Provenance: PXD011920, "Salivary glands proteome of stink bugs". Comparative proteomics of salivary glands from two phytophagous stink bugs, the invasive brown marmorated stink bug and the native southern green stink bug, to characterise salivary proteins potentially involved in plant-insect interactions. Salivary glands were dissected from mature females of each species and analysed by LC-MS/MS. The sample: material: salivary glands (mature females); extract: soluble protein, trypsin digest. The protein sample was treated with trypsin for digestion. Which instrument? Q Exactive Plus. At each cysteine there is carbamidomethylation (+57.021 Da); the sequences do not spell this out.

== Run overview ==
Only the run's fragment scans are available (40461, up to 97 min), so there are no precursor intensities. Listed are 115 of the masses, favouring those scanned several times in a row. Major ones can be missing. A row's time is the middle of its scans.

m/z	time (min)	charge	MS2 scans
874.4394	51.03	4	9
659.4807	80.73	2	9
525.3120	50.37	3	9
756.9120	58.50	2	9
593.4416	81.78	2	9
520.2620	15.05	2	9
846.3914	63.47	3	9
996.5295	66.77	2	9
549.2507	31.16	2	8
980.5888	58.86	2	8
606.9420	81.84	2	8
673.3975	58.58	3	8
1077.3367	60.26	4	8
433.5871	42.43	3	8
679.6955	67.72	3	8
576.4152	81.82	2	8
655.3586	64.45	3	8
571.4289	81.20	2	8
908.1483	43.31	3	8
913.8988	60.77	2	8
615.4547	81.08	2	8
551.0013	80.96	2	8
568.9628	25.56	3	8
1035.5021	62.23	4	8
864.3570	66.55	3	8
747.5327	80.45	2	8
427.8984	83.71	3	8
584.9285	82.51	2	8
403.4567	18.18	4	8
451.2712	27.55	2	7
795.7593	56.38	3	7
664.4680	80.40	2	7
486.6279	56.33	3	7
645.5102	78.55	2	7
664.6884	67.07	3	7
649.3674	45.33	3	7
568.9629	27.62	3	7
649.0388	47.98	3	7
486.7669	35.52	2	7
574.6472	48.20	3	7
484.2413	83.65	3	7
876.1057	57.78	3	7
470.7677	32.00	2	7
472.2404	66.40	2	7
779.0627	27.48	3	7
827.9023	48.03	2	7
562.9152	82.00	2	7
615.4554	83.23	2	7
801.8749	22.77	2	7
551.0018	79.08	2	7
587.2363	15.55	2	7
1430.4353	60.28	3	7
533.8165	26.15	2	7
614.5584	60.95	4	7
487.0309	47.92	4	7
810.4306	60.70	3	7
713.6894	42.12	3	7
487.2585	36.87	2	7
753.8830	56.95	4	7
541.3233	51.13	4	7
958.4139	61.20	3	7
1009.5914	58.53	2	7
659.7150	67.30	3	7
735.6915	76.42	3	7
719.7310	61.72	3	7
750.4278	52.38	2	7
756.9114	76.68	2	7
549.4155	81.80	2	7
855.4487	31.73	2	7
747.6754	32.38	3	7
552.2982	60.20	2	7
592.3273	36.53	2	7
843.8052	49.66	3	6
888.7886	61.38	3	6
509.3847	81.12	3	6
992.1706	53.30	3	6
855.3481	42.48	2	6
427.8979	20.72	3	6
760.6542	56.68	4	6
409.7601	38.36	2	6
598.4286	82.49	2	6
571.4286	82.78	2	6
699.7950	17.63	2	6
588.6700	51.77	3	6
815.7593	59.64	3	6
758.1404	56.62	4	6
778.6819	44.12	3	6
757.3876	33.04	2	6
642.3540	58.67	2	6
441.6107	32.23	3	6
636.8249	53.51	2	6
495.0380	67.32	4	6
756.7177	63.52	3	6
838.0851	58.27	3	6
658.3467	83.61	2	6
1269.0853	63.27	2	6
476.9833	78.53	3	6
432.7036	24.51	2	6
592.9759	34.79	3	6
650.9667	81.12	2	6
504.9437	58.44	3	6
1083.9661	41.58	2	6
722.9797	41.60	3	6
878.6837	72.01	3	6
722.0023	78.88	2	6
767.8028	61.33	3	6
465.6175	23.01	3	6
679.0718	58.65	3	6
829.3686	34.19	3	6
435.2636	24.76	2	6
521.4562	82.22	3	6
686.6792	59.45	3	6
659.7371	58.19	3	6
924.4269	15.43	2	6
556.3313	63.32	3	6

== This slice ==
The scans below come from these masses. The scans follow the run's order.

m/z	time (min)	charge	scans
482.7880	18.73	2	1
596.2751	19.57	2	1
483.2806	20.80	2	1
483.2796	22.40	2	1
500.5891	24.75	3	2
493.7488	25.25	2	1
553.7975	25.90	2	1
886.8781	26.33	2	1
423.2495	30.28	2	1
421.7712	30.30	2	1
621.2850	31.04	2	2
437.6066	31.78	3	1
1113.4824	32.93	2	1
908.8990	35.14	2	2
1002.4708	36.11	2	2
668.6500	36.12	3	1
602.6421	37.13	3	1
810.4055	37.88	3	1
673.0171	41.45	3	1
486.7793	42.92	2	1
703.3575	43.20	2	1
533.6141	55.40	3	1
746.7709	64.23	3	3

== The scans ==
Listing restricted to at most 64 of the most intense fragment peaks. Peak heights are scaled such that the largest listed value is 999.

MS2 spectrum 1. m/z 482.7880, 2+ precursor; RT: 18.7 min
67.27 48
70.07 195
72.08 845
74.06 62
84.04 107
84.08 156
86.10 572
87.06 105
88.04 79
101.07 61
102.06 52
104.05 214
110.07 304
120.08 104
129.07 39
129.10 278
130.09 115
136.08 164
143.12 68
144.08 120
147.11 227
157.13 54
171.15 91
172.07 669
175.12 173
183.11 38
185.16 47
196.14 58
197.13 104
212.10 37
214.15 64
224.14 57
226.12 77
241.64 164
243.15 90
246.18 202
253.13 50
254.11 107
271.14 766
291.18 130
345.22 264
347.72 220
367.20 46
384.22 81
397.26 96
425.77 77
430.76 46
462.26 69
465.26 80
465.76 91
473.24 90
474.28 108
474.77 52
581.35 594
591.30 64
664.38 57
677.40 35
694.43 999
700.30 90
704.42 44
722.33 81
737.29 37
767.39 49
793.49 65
Peptide candidates: {"NGVIVHGLR": "firm"}
Explained peaks: 72.08 [imm(V)] | 86.10 [imm(L/I)] | 87.06 [a1] | 110.07 [imm(H)] | 144.08 [a2] | 172.07 [b2] | 175.12 [y1] | 241.64 [y4²⁺] | 243.15 [a3] | 253.13 [b3-H2O] | 254.11 [b3-NH3] | 271.14 [b3] | 291.18 [y5²⁺] | 345.22 [y3] | 347.72 [y6²⁺] | 367.20 [b4-NH3] | 384.22 [b4] | 397.26 [y7²⁺] | 425.77 [y8²⁺] | 474.28 [parent-NH3²⁺] | 581.35 [y5] | 677.40 [y6-NH3] | 694.43 [y6]

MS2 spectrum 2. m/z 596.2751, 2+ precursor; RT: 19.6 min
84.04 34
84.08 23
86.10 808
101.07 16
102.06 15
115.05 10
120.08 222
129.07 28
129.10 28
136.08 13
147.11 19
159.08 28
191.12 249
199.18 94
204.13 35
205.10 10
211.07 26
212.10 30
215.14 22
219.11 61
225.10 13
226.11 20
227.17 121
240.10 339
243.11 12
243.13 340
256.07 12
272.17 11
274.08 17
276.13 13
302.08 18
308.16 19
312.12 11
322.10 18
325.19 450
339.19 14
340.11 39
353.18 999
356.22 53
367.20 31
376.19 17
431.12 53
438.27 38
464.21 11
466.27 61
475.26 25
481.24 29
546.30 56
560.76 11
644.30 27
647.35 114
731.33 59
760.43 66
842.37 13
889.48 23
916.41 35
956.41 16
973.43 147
Peptide candidates: {"AFGGQSYNYGK": "firm"}
Explained peaks: 84.04 [imm(Q-NH3)] | 84.08 [imm(K-NH3)] | 101.07 [imm(Q)] | 120.08 [imm(F)] | 129.10 [y1-H2O] | 136.08 [imm(Y)] | 147.11 [y1] | 191.12 [a2] | 204.13 [y2] | 219.11 [b2] | 276.13 [b3] | 367.20 [y3] | 464.21 [y4-NH3] | 481.24 [y4] | 560.76 [y10²⁺] | 644.30 [y5] | 731.33 [y6] | 842.37 [y7-NH3] | 916.41 [y8] | 956.41 [y9-NH3] | 973.43 [y9]

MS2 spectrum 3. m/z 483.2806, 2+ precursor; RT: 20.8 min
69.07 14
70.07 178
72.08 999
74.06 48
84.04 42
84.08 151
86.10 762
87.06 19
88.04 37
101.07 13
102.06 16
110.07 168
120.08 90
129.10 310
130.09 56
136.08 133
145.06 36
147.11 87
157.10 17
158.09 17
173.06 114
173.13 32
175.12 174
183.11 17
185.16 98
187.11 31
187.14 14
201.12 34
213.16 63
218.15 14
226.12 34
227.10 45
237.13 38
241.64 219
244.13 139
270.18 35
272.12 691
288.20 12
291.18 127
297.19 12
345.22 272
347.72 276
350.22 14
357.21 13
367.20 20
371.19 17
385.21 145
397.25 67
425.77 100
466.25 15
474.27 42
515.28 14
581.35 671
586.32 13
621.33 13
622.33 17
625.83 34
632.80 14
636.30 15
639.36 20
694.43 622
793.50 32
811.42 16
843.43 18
Against scan 1, this peptide measures about 0.99 Da heavier. The peaks in common include scan 1's y3, y4²⁺, y5, y5²⁺, y6, y6²⁺, y7²⁺ and y8²⁺. Moved by the same mass: that scan's b2 to 173.06, b3 to 272.12, b4 to 385.21.
Peptide candidates: {"N(+0.98)GVIVHGLR": "firm"}
Explained peaks: 72.08 [imm(V)] | 86.10 [imm(L/I)] | 88.04 [a1] | 110.07 [imm(H)] | 129.10 [internal GV-CO] | 145.06 [a2] | 157.10 [internal GV] | 158.09 [y1-NH3] | 173.06 [b2] | 175.12 [y1] | 185.16 [internal VI-CO] | 213.16 [internal VI] | 237.13 [internal VH] | 241.64 [y4²⁺] | 244.13 [a3] | 270.18 [internal GVI] | 272.12 [b3] | 288.20 [y2] | 291.18 [y5²⁺] | 345.22 [y3] | 347.72 [y6²⁺] | 350.22 [internal IVH] | 357.21 [a4] | 367.20 [b4-H2O] | 385.21 [b4] | 397.25 [y7²⁺] | 425.77 [y8²⁺] | 474.27 [parent-H2O²⁺] | 581.35 [y5] | 694.43 [y6] | 793.50 [y7]

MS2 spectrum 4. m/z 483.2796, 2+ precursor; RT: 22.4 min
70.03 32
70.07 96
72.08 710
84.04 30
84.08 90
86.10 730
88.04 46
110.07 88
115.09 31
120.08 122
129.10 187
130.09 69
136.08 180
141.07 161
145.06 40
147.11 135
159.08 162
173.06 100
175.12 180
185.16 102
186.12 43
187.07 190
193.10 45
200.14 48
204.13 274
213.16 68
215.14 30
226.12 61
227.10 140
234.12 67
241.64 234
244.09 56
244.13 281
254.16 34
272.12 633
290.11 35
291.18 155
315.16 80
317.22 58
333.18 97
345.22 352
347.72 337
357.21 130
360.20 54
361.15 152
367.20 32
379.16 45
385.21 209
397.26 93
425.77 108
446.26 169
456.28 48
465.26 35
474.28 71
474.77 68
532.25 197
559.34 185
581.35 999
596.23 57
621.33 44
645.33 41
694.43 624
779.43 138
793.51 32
Same precursor as scan 3, but 2 min later. Recurring here: that scan's y4²⁺, y5, y5²⁺, y6, y6²⁺, y7, y7²⁺ and y8²⁺.
Peptide candidates: {"N(+0.98)GVIVHGLR": "firm"}
Explained peaks: 72.08 [imm(V)] | 86.10 [imm(L/I)] | 88.04 [a1] | 110.07 [imm(H)] | 145.06 [a2] | 173.06 [b2] | 175.12 [y1] | 185.16 [internal VI-CO] | 213.16 [internal VI] | 241.64 [y4²⁺] | 244.13 [a3] | 272.12 [b3] | 291.18 [y5²⁺] | 345.22 [y3] | 347.72 [y6²⁺] | 357.21 [a4] | 367.20 [b4-H2O] | 385.21 [b4] | 397.26 [y7²⁺] | 425.77 [y8²⁺] | 465.26 [y4-NH3] | 474.28 [parent-H2O²⁺] | 474.77 [parent-NH3²⁺] | 581.35 [y5] | 621.33 [b6] | 694.43 [y6] | 793.51 [y7]

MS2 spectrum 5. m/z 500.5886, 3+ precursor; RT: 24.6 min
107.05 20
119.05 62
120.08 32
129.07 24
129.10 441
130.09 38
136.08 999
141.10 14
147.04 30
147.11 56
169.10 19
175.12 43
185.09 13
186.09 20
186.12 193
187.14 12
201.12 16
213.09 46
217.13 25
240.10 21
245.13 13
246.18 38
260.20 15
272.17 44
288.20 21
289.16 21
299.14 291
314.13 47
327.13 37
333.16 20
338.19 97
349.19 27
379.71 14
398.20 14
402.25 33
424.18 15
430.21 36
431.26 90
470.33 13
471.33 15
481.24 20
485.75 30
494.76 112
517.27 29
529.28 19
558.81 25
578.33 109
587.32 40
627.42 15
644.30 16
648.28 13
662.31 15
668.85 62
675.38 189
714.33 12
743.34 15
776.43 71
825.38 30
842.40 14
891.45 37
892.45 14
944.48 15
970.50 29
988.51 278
Peptide candidates: {"YYGKPDTPFGQVK": "firm"}
Explained peaks: 120.08 [imm(F)] | 129.10 [y1-H2O] | 130.09 [y1-NH3] | 136.08 [imm(Y)] | 147.11 [y1] | 185.09 [internal PD-CO] | 186.09 [internal GQ] | 186.12 [internal GK] | 213.09 [internal PD] | 217.13 [internal PF-CO] | 245.13 [internal PF] | 246.18 [y2] | 299.14 [a2] | 314.13 [internal PDT] | 327.13 [b2] | 333.16 [internal FGQ] | 338.19 [y6²⁺] | 349.19 [internal YGK] | 379.71 [y7-H2O²⁺] | 398.20 [internal GKPD] | 430.21 [internal PFGQ] | 431.26 [y4] | 485.75 [y9-H2O²⁺] | 494.76 [y9²⁺] | 529.28 [internal PFGQV] | 558.81 [y10²⁺] | 578.33 [y5] | 587.32 [y11²⁺] | 668.85 [y12²⁺] | 675.38 [y6] | 776.43 [y7] | 825.38 [b7] | 891.45 [y8] | 970.50 [y9-H2O] | 988.51 [y9]

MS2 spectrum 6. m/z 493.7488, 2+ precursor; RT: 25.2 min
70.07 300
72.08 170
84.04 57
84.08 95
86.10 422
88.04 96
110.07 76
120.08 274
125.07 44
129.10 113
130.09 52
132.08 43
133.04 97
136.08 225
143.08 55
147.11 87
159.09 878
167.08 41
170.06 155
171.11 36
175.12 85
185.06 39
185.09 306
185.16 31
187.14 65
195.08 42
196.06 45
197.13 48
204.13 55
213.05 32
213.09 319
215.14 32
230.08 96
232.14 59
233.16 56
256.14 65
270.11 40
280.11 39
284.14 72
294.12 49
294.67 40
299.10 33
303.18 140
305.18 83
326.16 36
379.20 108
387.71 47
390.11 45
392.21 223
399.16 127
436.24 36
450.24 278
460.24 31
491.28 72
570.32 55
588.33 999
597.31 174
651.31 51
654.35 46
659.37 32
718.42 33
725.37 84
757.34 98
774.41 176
Peptide candidates: {"DPWPVSTGK": "firm"}
Explained peaks: 70.07 [imm(P)] | 72.08 [imm(V)] | 84.08 [imm(K-NH3)] | 88.04 [a1] | 129.10 [y1-H2O] | 130.09 [y1-NH3] | 147.11 [y1] | 159.09 [imm(W)] | 185.09 [a2] | 195.08 [b2-H2O] | 197.13 [internal PV] | 204.13 [y2] | 213.09 [b2] | 294.67 [y6²⁺] | 305.18 [y3] | 379.20 [y7-NH3²⁺] | 387.71 [y7²⁺] | 392.21 [y4] | 399.16 [b3] | 436.24 [y8²⁺] | 491.28 [y5] | 570.32 [y6-H2O] | 588.33 [y6] | 774.41 [y7]

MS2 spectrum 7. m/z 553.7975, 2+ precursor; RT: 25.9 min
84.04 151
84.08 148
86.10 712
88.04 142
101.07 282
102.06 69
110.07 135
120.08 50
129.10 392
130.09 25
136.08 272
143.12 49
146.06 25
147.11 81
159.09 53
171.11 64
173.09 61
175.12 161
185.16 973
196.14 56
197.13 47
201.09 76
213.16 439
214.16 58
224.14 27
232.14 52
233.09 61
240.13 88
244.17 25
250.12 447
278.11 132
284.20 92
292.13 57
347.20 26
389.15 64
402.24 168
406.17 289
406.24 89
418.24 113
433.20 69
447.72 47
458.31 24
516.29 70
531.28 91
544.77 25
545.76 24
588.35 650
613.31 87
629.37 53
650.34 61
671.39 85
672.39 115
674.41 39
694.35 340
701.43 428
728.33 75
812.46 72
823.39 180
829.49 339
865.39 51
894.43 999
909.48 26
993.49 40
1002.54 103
Peptide candidates: {"LVAEYEGLGR": "firm"}
Explained peaks: 84.04 [imm(E-H2O)] | 86.10 [imm(L/I)] | 102.06 [imm(E)] | 136.08 [imm(Y)] | 143.12 [internal VA-CO] | 171.11 [internal VA] | 173.09 [internal AE-CO] | 175.12 [y1] | 185.16 [a2] | 201.09 [internal AE] | 213.16 [b2] | 232.14 [y2] | 284.20 [b3] | 402.24 [y4] | 447.72 [y8²⁺] | 694.35 [y6] | 823.39 [y7] | 894.43 [y8] | 993.49 [y9]

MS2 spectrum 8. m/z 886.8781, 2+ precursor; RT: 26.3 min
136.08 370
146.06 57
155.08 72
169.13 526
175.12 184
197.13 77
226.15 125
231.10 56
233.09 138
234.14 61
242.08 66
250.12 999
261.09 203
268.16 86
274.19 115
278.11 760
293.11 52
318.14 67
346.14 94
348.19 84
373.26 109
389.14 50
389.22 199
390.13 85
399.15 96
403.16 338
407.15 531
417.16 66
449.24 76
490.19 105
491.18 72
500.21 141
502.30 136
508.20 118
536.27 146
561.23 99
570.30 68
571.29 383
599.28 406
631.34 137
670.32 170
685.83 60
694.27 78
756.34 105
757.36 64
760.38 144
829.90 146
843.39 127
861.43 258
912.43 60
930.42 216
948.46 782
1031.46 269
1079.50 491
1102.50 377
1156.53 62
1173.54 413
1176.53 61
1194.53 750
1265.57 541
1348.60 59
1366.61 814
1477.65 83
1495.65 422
Peptide candidates: {"NYETADMSTEEEVVR": "good"}
Explained peaks: 136.08 [imm(Y)] | 175.12 [y1] | 231.10 [internal ET] | 250.12 [a2] | 261.09 [b2-NH3] | 274.19 [y2] | 278.11 [b2] | 293.11 [internal YE] | 373.26 [y3] | 389.14 [b3-H2O] | 390.13 [b3-NH3] | 407.15 [b3] | 417.16 [internal ETAD] | 490.19 [b4-H2O] | 502.30 [y4] | 508.20 [b4] | 561.23 [b5-H2O] | 631.34 [y5] | 694.27 [b6] | 760.38 [y6] | 861.43 [y7] | 948.46 [y8] | 1079.50 [y9] | 1194.53 [y10] | 1265.57 [y11] | 1348.60 [y12-H2O] | 1366.61 [y12] | 1477.65 [y13-H2O] | 1495.65 [y13]

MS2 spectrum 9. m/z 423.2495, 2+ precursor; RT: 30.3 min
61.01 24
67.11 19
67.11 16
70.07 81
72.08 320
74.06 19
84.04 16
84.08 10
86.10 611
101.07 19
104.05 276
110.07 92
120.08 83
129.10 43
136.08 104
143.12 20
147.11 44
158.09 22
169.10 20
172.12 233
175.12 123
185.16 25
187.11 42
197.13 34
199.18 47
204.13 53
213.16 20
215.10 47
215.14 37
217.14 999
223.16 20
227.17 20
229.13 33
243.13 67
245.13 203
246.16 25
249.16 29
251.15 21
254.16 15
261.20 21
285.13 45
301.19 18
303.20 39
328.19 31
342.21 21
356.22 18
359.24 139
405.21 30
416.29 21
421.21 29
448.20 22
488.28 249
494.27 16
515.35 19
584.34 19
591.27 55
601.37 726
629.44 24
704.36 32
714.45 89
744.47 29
Peptide candidates: {"MIIEIAR": "fair", "MLLELAR": "speculative"}
I/L variants: identical fragment masses.
Explained peaks for the first candidate: 84.04 [imm(E-H2O)] | 86.10 [imm(L/I)] | 104.05 [imm(M)] | 158.09 [y1-NH3] | 175.12 [y1] | 199.18 [internal II-CO] | 215.14 [internal IE-CO] | 217.14 [a2] | 227.17 [internal II] | 229.13 [y2-NH3] | 243.13 [internal IE] | 245.13 [b2] | 246.16 [y2] | 301.19 [y5²⁺] | 342.21 [y3-NH3] | 356.22 [internal IIE] | 359.24 [y3] | 488.28 [y4] | 584.34 [y5-NH3] | 601.37 [y5] | 714.45 [y6]
Likely co-fragmented peptide: VDLVIVGK, 2+, precursor 421.77. Ions: 147.11 [y1] | 204.13 [y2] | 215.10 [b2] | 303.20 [y3] | 328.19 [b3] | 416.29 [y4] | 515.35 [y5]

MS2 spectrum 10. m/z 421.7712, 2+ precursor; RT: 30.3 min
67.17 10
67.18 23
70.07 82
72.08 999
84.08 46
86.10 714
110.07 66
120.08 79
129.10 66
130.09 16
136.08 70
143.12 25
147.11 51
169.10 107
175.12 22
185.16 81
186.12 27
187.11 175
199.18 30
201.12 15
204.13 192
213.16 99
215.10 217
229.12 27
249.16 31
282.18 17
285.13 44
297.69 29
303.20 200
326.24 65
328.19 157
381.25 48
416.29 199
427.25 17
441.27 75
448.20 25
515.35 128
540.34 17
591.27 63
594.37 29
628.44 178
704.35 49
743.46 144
Peptide candidates: {"VDLVIVGK": "firm"}
Explained peaks: 72.08 [imm(V)] | 84.08 [imm(K-NH3)] | 86.10 [imm(L/I)] | 129.10 [y1-H2O] | 130.09 [y1-NH3] | 147.11 [y1] | 185.16 [internal LV-CO] | 186.12 [y2-H2O] | 187.11 [a2] | 201.12 [internal DL-CO] | 204.13 [y2] | 213.16 [internal LV] | 215.10 [b2] | 229.12 [internal DL] | 303.20 [y3] | 326.24 [internal LVI] | 328.19 [b3] | 416.29 [y4] | 427.25 [b4] | 441.27 [internal DLVI] | 515.35 [y5] | 540.34 [b5] | 628.44 [y6] | 743.46 [y7]

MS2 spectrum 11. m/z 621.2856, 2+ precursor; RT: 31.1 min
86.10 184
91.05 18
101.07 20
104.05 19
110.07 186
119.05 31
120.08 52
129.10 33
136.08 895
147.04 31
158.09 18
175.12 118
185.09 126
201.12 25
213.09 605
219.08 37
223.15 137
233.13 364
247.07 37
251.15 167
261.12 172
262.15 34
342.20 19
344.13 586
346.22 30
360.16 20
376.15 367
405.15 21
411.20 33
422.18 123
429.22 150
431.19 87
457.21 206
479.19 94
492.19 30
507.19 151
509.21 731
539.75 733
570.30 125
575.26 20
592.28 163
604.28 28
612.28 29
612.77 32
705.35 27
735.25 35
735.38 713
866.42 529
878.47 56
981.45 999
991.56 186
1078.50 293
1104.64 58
Peptide candidates: {"YPDMILSCSR": "firm"}
Explained peaks: 86.10 [imm(L/I)] | 104.05 [imm(M)] | 136.08 [imm(Y)] | 158.09 [y1-NH3] | 175.12 [y1] | 185.09 [internal PD-CO] | 201.12 [internal LS] | 213.09 [internal PD] | 219.08 [internal DM-CO] | 233.13 [a2] | 247.07 [internal DM] | 261.12 [b2] | 262.15 [y2] | 344.13 [internal PDM] | 360.16 [internal DMI] | 376.15 [b3] | 405.15 [y3-NH3] | 422.18 [y3] | 457.21 [internal PDMI] | 479.19 [a4] | 492.19 [y4-NH3] | 507.19 [b4] | 509.21 [y4] | 539.75 [y9²⁺] | 570.30 [internal PDMIL] | 604.28 [y5-H2O] | 612.28 [parent-H2O²⁺] | 612.77 [parent-NH3²⁺] | 735.38 [y6] | 866.42 [y7] | 981.45 [y8] | 1078.50 [y9]

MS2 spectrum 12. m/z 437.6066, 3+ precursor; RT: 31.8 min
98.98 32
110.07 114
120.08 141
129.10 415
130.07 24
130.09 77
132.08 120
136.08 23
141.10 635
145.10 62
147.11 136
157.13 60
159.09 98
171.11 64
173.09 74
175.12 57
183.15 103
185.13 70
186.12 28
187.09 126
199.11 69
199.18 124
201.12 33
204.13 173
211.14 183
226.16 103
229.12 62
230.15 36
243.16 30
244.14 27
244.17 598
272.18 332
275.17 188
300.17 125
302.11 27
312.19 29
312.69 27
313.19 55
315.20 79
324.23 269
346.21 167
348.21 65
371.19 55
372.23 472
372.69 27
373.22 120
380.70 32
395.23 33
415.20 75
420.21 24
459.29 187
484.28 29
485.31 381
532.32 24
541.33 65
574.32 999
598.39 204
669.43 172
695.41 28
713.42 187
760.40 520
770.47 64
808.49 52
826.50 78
Peptide candidates: {"KLSVGIAILGDPK": "fair"}
Explained peaks: 129.10 [y1-H2O] | 130.09 [y1-NH3] | 147.11 [y1] | 226.16 [y2-H2O] | 243.16 [b5²⁺] | 244.17 [y2] | 312.19 [b3-NH3] | 312.69 [y6-H2O²⁺] | 348.21 [y7-H2O²⁺] | 485.31 [b5] | 598.39 [b6] | 669.43 [b7] | 695.41 [y7-H2O] | 713.42 [y7] | 808.49 [y8-H2O] | 826.50 [y8]
Likely co-fragmented peptide: LWDLAAGK, 2+, precursor 437.25. Ions: 204.13 [y2] | 275.17 [y3] | 300.17 [b2] | 346.21 [y4] | 415.20 [b3] | 459.29 [y5] | 574.32 [y6] | 760.40 [y7]

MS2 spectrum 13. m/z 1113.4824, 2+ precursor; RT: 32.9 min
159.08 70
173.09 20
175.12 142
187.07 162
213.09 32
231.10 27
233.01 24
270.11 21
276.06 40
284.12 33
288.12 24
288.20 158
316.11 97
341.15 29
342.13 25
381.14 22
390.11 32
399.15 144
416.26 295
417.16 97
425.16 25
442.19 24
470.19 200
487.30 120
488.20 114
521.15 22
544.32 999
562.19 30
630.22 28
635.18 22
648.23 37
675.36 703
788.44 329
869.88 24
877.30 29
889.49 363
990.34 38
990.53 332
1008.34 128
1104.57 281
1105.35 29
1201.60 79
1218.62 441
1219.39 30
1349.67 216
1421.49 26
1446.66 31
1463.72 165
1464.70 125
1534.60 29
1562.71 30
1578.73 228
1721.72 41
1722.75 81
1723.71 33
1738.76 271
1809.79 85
Peptide candidates: {"DAETACDNMNNTTLMGAQLR": "firm"}
Explained peaks: 159.08 [a2] | 173.09 [internal TA] | 175.12 [y1] | 187.07 [b2] | 213.09 [internal ET-H2O] | 231.10 [internal ET] | 276.06 [internal CD] | 288.12 [a3] | 288.20 [y2] | 316.11 [b3] | 390.11 [internal CDN] | 399.15 [b4-H2O] | 416.26 [y3] | 417.16 [b4] | 470.19 [b5-H2O] | 487.30 [y4] | 488.20 [b5] | 521.15 [internal CDNM] | 544.32 [y5] | 630.22 [b6-H2O] | 648.23 [b6] | 675.36 [y6] | 788.44 [y7] | 869.88 [y15²⁺] | 877.30 [b8] | 889.49 [y8] | 990.53 [y9] | 1008.34 [b9] | 1104.57 [y10] | 1105.35 [b10-NH3] | 1201.60 [y11-NH3] | 1218.62 [y11] | 1219.39 [b11-NH3] | 1349.67 [y12] | 1421.49 [b13-NH3] | 1578.73 [y14] | 1721.72 [y15-NH3] | 1738.76 [y15] | 1809.79 [y16]

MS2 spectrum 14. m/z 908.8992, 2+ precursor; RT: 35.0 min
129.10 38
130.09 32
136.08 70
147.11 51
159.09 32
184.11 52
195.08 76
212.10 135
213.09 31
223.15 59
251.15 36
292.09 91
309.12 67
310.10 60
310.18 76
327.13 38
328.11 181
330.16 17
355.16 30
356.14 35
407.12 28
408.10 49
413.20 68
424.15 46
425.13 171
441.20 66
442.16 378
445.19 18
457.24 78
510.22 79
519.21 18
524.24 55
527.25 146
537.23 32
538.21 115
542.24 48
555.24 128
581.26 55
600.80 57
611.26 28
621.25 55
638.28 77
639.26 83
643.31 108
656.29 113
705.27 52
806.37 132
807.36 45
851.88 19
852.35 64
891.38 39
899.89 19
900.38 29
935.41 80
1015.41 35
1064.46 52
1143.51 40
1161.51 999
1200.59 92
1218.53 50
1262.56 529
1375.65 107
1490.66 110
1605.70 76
Peptide candidates: {"NPDDITPEEYGEFYK": "firm"}
Explained peaks: 129.10 [y1-H2O] | 130.09 [y1-NH3] | 136.08 [imm(Y)] | 147.11 [y1] | 184.11 [a2] | 195.08 [b2-NH3] | 212.10 [b2] | 213.09 [internal PD] | 309.12 [b3-H2O] | 310.10 [b3-NH3] | 310.18 [y2] | 327.13 [b3] | 328.11 [internal PDD] | 330.16 [internal DIT] | 356.14 [internal PEE] | 424.15 [b4-H2O] | 425.13 [b4-NH3] | 441.20 [internal PDDI] | 442.16 [b4] | 445.19 [internal DDIT] | 457.24 [y3] | 519.21 [internal PEEY] | 527.25 [a5] | 537.23 [b5-H2O] | 538.21 [b5-NH3] | 542.24 [internal PDDIT] | 555.24 [b5] | 581.26 [y9²⁺] | 638.28 [b6-H2O] | 639.26 [b6-NH3] | 643.31 [y5] | 656.29 [b6] | 705.27 [internal PEEYGE] | 806.37 [y6] | 851.88 [y14²⁺] | 899.89 [parent-H2O²⁺] | 900.38 [parent-NH3²⁺] | 935.41 [y7] | 1064.46 [y8] | 1143.51 [y9-H2O] | 1161.51 [y9] | 1262.56 [y10] | 1375.65 [y11] | 1490.66 [y12] | 1605.70 [y13]

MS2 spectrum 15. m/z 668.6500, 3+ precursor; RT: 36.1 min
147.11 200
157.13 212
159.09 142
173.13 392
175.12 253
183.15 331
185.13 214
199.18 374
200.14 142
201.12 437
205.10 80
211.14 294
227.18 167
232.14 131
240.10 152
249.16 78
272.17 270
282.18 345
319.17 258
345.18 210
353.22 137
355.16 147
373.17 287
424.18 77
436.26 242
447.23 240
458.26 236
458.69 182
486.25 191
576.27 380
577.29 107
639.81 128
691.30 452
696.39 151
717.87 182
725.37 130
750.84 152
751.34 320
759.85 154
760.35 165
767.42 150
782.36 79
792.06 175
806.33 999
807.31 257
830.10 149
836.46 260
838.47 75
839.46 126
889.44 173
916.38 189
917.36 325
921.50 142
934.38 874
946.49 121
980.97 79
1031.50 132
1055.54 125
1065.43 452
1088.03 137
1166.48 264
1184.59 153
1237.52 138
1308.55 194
Peptide candidates: {"LSDGLPLAATMQDDEQSGR": "firm"}
Explained peaks: 157.13 [internal LA-CO] | 173.13 [a2] | 175.12 [y1] | 183.15 [internal LP-CO] | 185.13 [internal LA] | 201.12 [b2] | 211.14 [internal LP] | 232.14 [y2] | 282.18 [internal PLA] | 319.17 [y3] | 345.18 [a4] | 353.22 [internal PLAA] | 355.16 [b4-H2O] | 373.17 [b4] | 447.23 [y4] | 458.26 [a5] | 458.69 [y8-H2O²⁺] | 486.25 [b5] | 576.27 [y5] | 691.30 [y6] | 696.39 [b7] | 750.84 [y14-H2O²⁺] | 751.34 [y14-NH3²⁺] | 759.85 [y14²⁺] | 760.35 [y14²⁺ iso1] | 767.42 [b8] | 806.33 [y7] | 838.47 [b9] | 916.38 [y8-H2O] | 917.36 [y8-NH3] | 921.50 [b10-H2O] | 934.38 [y8] | 1065.43 [y9] | 1166.48 [y10] | 1237.52 [y11] | 1308.55 [y12]

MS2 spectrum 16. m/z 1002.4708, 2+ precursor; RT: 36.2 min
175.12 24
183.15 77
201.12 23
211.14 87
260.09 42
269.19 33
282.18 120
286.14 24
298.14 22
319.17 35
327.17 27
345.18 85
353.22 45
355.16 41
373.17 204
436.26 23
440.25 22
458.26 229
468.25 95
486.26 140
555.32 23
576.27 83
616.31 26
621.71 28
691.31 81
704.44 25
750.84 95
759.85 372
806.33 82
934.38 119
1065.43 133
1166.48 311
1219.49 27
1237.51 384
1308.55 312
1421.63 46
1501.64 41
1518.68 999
The same neutral mass as scan 15, in a different charge state and at about the same time. Recurring here: scan 15's y5, y7, y8, y9, y10, y11, y12 and y14²⁺.
Peptide candidates: {"LSDGLPLAATMQDDEQSGR": "firm"}
Explained peaks: 175.12 [y1] | 183.15 [internal LP-CO] | 201.12 [b2] | 211.14 [internal LP] | 260.09 [internal SDG] | 282.18 [internal PLA] | 286.14 [internal DGL] | 298.14 [b3-H2O] | 319.17 [y3] | 345.18 [a4] | 353.22 [internal PLAA] | 355.16 [b4-H2O] | 373.17 [b4] | 458.26 [a5] | 468.25 [b5-H2O] | 486.26 [b5] | 576.27 [y5] | 750.84 [y14-H2O²⁺] | 759.85 [y14²⁺] | 806.33 [y7] | 934.38 [y8] | 1065.43 [y9] | 1166.48 [y10] | 1237.51 [y11] | 1308.55 [y12] | 1421.63 [y13] | 1518.68 [y14]

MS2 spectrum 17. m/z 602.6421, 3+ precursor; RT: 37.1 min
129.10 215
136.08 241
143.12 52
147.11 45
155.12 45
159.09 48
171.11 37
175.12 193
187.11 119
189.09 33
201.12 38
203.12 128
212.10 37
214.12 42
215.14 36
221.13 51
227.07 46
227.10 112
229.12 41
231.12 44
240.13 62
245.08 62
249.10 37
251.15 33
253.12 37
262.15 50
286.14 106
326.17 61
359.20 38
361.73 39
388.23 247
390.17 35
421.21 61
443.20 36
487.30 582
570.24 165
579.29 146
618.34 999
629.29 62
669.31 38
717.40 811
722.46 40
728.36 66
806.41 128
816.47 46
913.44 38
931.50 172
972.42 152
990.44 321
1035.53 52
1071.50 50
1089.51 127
Peptide candidates: {"EKYPEVEDVVMVNVR": "firm"}
Explained peaks: 136.08 [imm(Y)] | 175.12 [y1] | 201.12 [internal EV-CO] | 203.12 [internal VM-CO] | 214.12 [internal VN] | 227.07 [internal ED-H2O] | 227.10 [internal PE] | 229.12 [internal EV] | 231.12 [internal VM] | 240.13 [b2-H2O] | 245.08 [internal ED] | 326.17 [internal PEV] | 359.20 [y6²⁺] | 388.23 [y3] | 390.17 [internal YPE] | 421.21 [b3] | 487.30 [y4] | 570.24 [internal PEVED] | 618.34 [y5] | 629.29 [b5-H2O] | 669.31 [internal PEVEDV] | 717.40 [y6] | 728.36 [b6-H2O] | 816.47 [y7] | 931.50 [y8] | 972.42 [b8-H2O] | 990.44 [b8] | 1071.50 [b9-H2O] | 1089.51 [b9]

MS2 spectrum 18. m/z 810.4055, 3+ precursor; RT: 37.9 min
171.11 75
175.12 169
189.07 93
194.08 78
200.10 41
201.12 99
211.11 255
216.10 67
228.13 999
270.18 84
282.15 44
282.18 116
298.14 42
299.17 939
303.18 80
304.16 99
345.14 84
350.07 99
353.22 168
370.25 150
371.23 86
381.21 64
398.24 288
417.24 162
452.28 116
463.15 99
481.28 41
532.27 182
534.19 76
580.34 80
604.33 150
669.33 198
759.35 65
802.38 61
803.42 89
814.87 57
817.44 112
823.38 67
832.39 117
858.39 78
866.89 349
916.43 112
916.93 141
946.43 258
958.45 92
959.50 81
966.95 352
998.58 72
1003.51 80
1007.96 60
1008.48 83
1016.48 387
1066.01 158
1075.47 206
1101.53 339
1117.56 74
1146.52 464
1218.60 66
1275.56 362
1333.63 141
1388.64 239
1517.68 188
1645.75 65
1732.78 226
Peptide candidates: {"VQAVVTVSQELEAENYHDIER": "firm"}
Explained peaks: 171.11 [internal AV] | 175.12 [y1] | 200.10 [internal QA] | 201.12 [internal VT] | 211.11 [b2-NH3] | 216.10 [internal SQ] | 228.13 [b2] | 270.18 [internal AVV] | 299.17 [b3] | 304.16 [y2] | 345.14 [internal SQE] | 370.25 [a4] | 371.23 [internal AVVT] | 381.21 [b4-NH3] | 398.24 [b4] | 417.24 [y3] | 532.27 [y4] | 580.34 [b6-H2O] | 669.33 [y5] | 759.35 [y12²⁺] | 814.87 [y13-NH3²⁺] | 823.38 [y13²⁺] | 832.39 [y6] | 866.89 [y14²⁺] | 916.43 [y15²⁺] | 916.93 [y15²⁺ iso1] | 946.43 [y7] | 966.95 [y16²⁺] | 1007.96 [y17-NH3²⁺] | 1016.48 [y17²⁺] | 1066.01 [y18²⁺] | 1075.47 [y8] | 1101.53 [y19²⁺] | 1146.52 [y9] | 1275.56 [y10] | 1388.64 [y11] | 1517.68 [y12] | 1645.75 [y13] | 1732.78 [y14]

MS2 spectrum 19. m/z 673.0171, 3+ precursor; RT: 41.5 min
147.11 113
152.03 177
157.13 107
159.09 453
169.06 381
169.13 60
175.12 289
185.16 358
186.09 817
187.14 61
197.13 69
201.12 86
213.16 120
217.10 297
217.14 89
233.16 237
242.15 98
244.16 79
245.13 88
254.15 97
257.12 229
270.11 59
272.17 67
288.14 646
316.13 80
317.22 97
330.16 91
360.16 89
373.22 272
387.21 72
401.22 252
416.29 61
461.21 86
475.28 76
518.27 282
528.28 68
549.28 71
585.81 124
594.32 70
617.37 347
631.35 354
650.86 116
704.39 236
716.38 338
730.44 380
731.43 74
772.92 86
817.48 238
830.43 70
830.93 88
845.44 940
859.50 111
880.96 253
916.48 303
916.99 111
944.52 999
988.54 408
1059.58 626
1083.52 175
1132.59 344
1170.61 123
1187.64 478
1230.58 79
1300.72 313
Peptide candidates: {"GQATDIMIQAEEISNLKR": "firm"}
Explained peaks: 169.06 [b2-NH3] | 175.12 [y1] | 186.09 [b2] | 257.12 [b3] | 330.16 [internal TDI] | 360.16 [internal DIM] | 416.29 [y3] | 461.21 [internal TDIM] | 585.81 [y10-NH3²⁺] | 594.32 [y10²⁺] | 617.37 [y5] | 650.86 [y11²⁺] | 716.38 [y12²⁺] | 772.92 [y13²⁺] | 830.43 [y14²⁺] | 830.93 [y14²⁺ iso1] | 859.50 [y7] | 880.96 [y15²⁺] | 916.48 [y16²⁺] | 988.54 [y8] | 1059.58 [y9] | 1170.61 [y10-NH3] | 1187.64 [y10] | 1300.72 [y11]

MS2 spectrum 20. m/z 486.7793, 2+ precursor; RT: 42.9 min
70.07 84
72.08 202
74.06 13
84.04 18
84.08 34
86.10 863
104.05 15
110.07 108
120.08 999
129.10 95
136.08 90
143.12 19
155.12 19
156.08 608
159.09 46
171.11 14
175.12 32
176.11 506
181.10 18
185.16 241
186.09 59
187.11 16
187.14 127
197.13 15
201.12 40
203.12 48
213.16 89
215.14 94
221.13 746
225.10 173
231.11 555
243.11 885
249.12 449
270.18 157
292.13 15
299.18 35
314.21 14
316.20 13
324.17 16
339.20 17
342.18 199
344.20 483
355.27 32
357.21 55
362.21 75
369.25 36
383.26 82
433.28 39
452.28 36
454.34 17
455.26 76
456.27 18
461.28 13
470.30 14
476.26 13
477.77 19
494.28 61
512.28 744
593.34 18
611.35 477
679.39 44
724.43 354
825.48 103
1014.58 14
Peptide candidates: {"FTLVGLVSH": "firm"}
Explained peaks: 72.08 [imm(V)] | 74.06 [imm(T)] | 86.10 [imm(L/I)] | 110.07 [imm(H)] | 120.08 [imm(F)] | 143.12 [internal GL-CO] | 156.08 [y1] | 171.11 [internal GL] | 185.16 [internal LV-CO] | 187.11 [internal VS] | 187.14 [internal TL-CO] | 197.13 [internal TL-H2O] | 213.16 [internal LV] | 215.14 [internal TL] | 221.13 [a2] | 225.10 [y2-H2O] | 231.11 [b2-H2O] | 243.11 [y2] | 249.12 [b2] | 270.18 [internal LVG] | 314.21 [internal TLV] | 324.17 [y3-H2O] | 342.18 [y3] | 344.20 [b3-H2O] | 357.21 [internal GLVS] | 362.21 [b3] | 369.25 [internal VGLV] | 383.26 [internal LVGL] | 433.28 [a4] | 455.26 [y4] | 461.28 [b4] | 477.77 [parent-H2O²⁺] | 494.28 [y5-H2O] | 512.28 [y5] | 593.34 [y6-H2O] | 611.35 [y6] | 724.43 [y7] | 825.48 [y8]

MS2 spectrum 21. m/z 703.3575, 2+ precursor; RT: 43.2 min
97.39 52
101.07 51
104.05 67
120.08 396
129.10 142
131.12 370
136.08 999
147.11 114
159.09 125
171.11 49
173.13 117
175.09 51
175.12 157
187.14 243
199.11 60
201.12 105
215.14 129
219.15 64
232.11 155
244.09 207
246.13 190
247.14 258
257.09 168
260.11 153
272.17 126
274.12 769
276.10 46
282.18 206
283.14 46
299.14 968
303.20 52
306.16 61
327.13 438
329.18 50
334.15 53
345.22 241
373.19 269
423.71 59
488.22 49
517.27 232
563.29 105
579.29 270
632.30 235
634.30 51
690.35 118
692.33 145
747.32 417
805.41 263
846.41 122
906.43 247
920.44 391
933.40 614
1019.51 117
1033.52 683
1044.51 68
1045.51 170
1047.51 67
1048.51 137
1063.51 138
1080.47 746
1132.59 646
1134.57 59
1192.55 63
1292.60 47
Peptide candidates: {"ICVLDIEMEGVK": "firm"}
Explained peaks: 104.05 [imm(M)] | 129.10 [y1-H2O] | 147.11 [y1] | 246.13 [a2] | 274.12 [b2] | 303.20 [y3] | 373.19 [b3] | 488.22 [internal CVLD] | 563.29 [y5] | 692.33 [y6] | 805.41 [y7] | 920.44 [y8] | 1033.52 [y9] | 1132.59 [y10]

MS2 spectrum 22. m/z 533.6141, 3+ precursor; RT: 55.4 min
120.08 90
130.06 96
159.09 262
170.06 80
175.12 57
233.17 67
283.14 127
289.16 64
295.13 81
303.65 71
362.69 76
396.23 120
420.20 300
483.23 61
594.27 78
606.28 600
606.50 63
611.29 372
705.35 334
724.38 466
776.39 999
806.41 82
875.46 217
Peptide candidates: {"WAAPGQLVAVWMNR": "firm"}
Explained peaks: 159.09 [imm(W)] | 175.12 [y1] | 283.14 [internal PGQ] | 289.16 [y2] | 295.13 [y4-NH3²⁺] | 303.65 [y4²⁺] | 396.23 [internal PGQL] | 420.20 [y3] | 483.23 [b5] | 594.27 [b6-NH3] | 606.28 [y4] | 611.29 [b6] | 705.35 [y5] | 724.38 [b7] | 776.39 [y6] | 806.41 [b8-NH3] | 875.46 [y7]

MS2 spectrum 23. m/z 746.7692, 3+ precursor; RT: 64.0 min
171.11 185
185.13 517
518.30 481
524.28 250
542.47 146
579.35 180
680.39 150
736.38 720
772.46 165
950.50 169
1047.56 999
Peptide candidates: {"LALPPGTLLTITPTISMPFVR": "good"}
Explained peaks: 185.13 [b2] | 518.30 [y4] | 524.28 [y9²⁺] | 579.35 [internal PPGTLL] | 736.38 [y6] | 1047.56 [y9]

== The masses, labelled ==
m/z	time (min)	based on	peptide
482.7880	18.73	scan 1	NGVIVHGLR
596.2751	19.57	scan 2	AFGGQSYNYGK
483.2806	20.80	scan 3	N(+0.98)GVIVHGLR
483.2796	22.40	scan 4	N(+0.98)GVIVHGLR
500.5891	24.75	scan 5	YYGKPDTPFGQVK
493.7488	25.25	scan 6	DPWPVSTGK
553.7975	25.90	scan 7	LVAEYEGLGR
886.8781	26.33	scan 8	NYETADMSTEEEVVR
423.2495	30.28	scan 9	MIIEIAR (I or L uncertain)
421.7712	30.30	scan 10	VDLVIVGK
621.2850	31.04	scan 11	YPDMILSCSR
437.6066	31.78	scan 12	KLSVGIAILGDPK (uncertain)
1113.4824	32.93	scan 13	DAETACDNMNNTTLMGAQLR
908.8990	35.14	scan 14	NPDDITPEEYGEFYK
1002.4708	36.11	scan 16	LSDGLPLAATMQDDEQSGR
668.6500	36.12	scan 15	LSDGLPLAATMQDDEQSGR
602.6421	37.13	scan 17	EKYPEVEDVVMVNVR
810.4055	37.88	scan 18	VQAVVTVSQELEAENYHDIER
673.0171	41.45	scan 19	GQATDIMIQAEEISNLKR
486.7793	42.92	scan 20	FTLVGLVSH
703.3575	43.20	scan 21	ICVLDIEMEGVK
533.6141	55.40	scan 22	WAAPGQLVAVWMNR
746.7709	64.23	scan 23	LALPPGTLLTITPTISMPFVR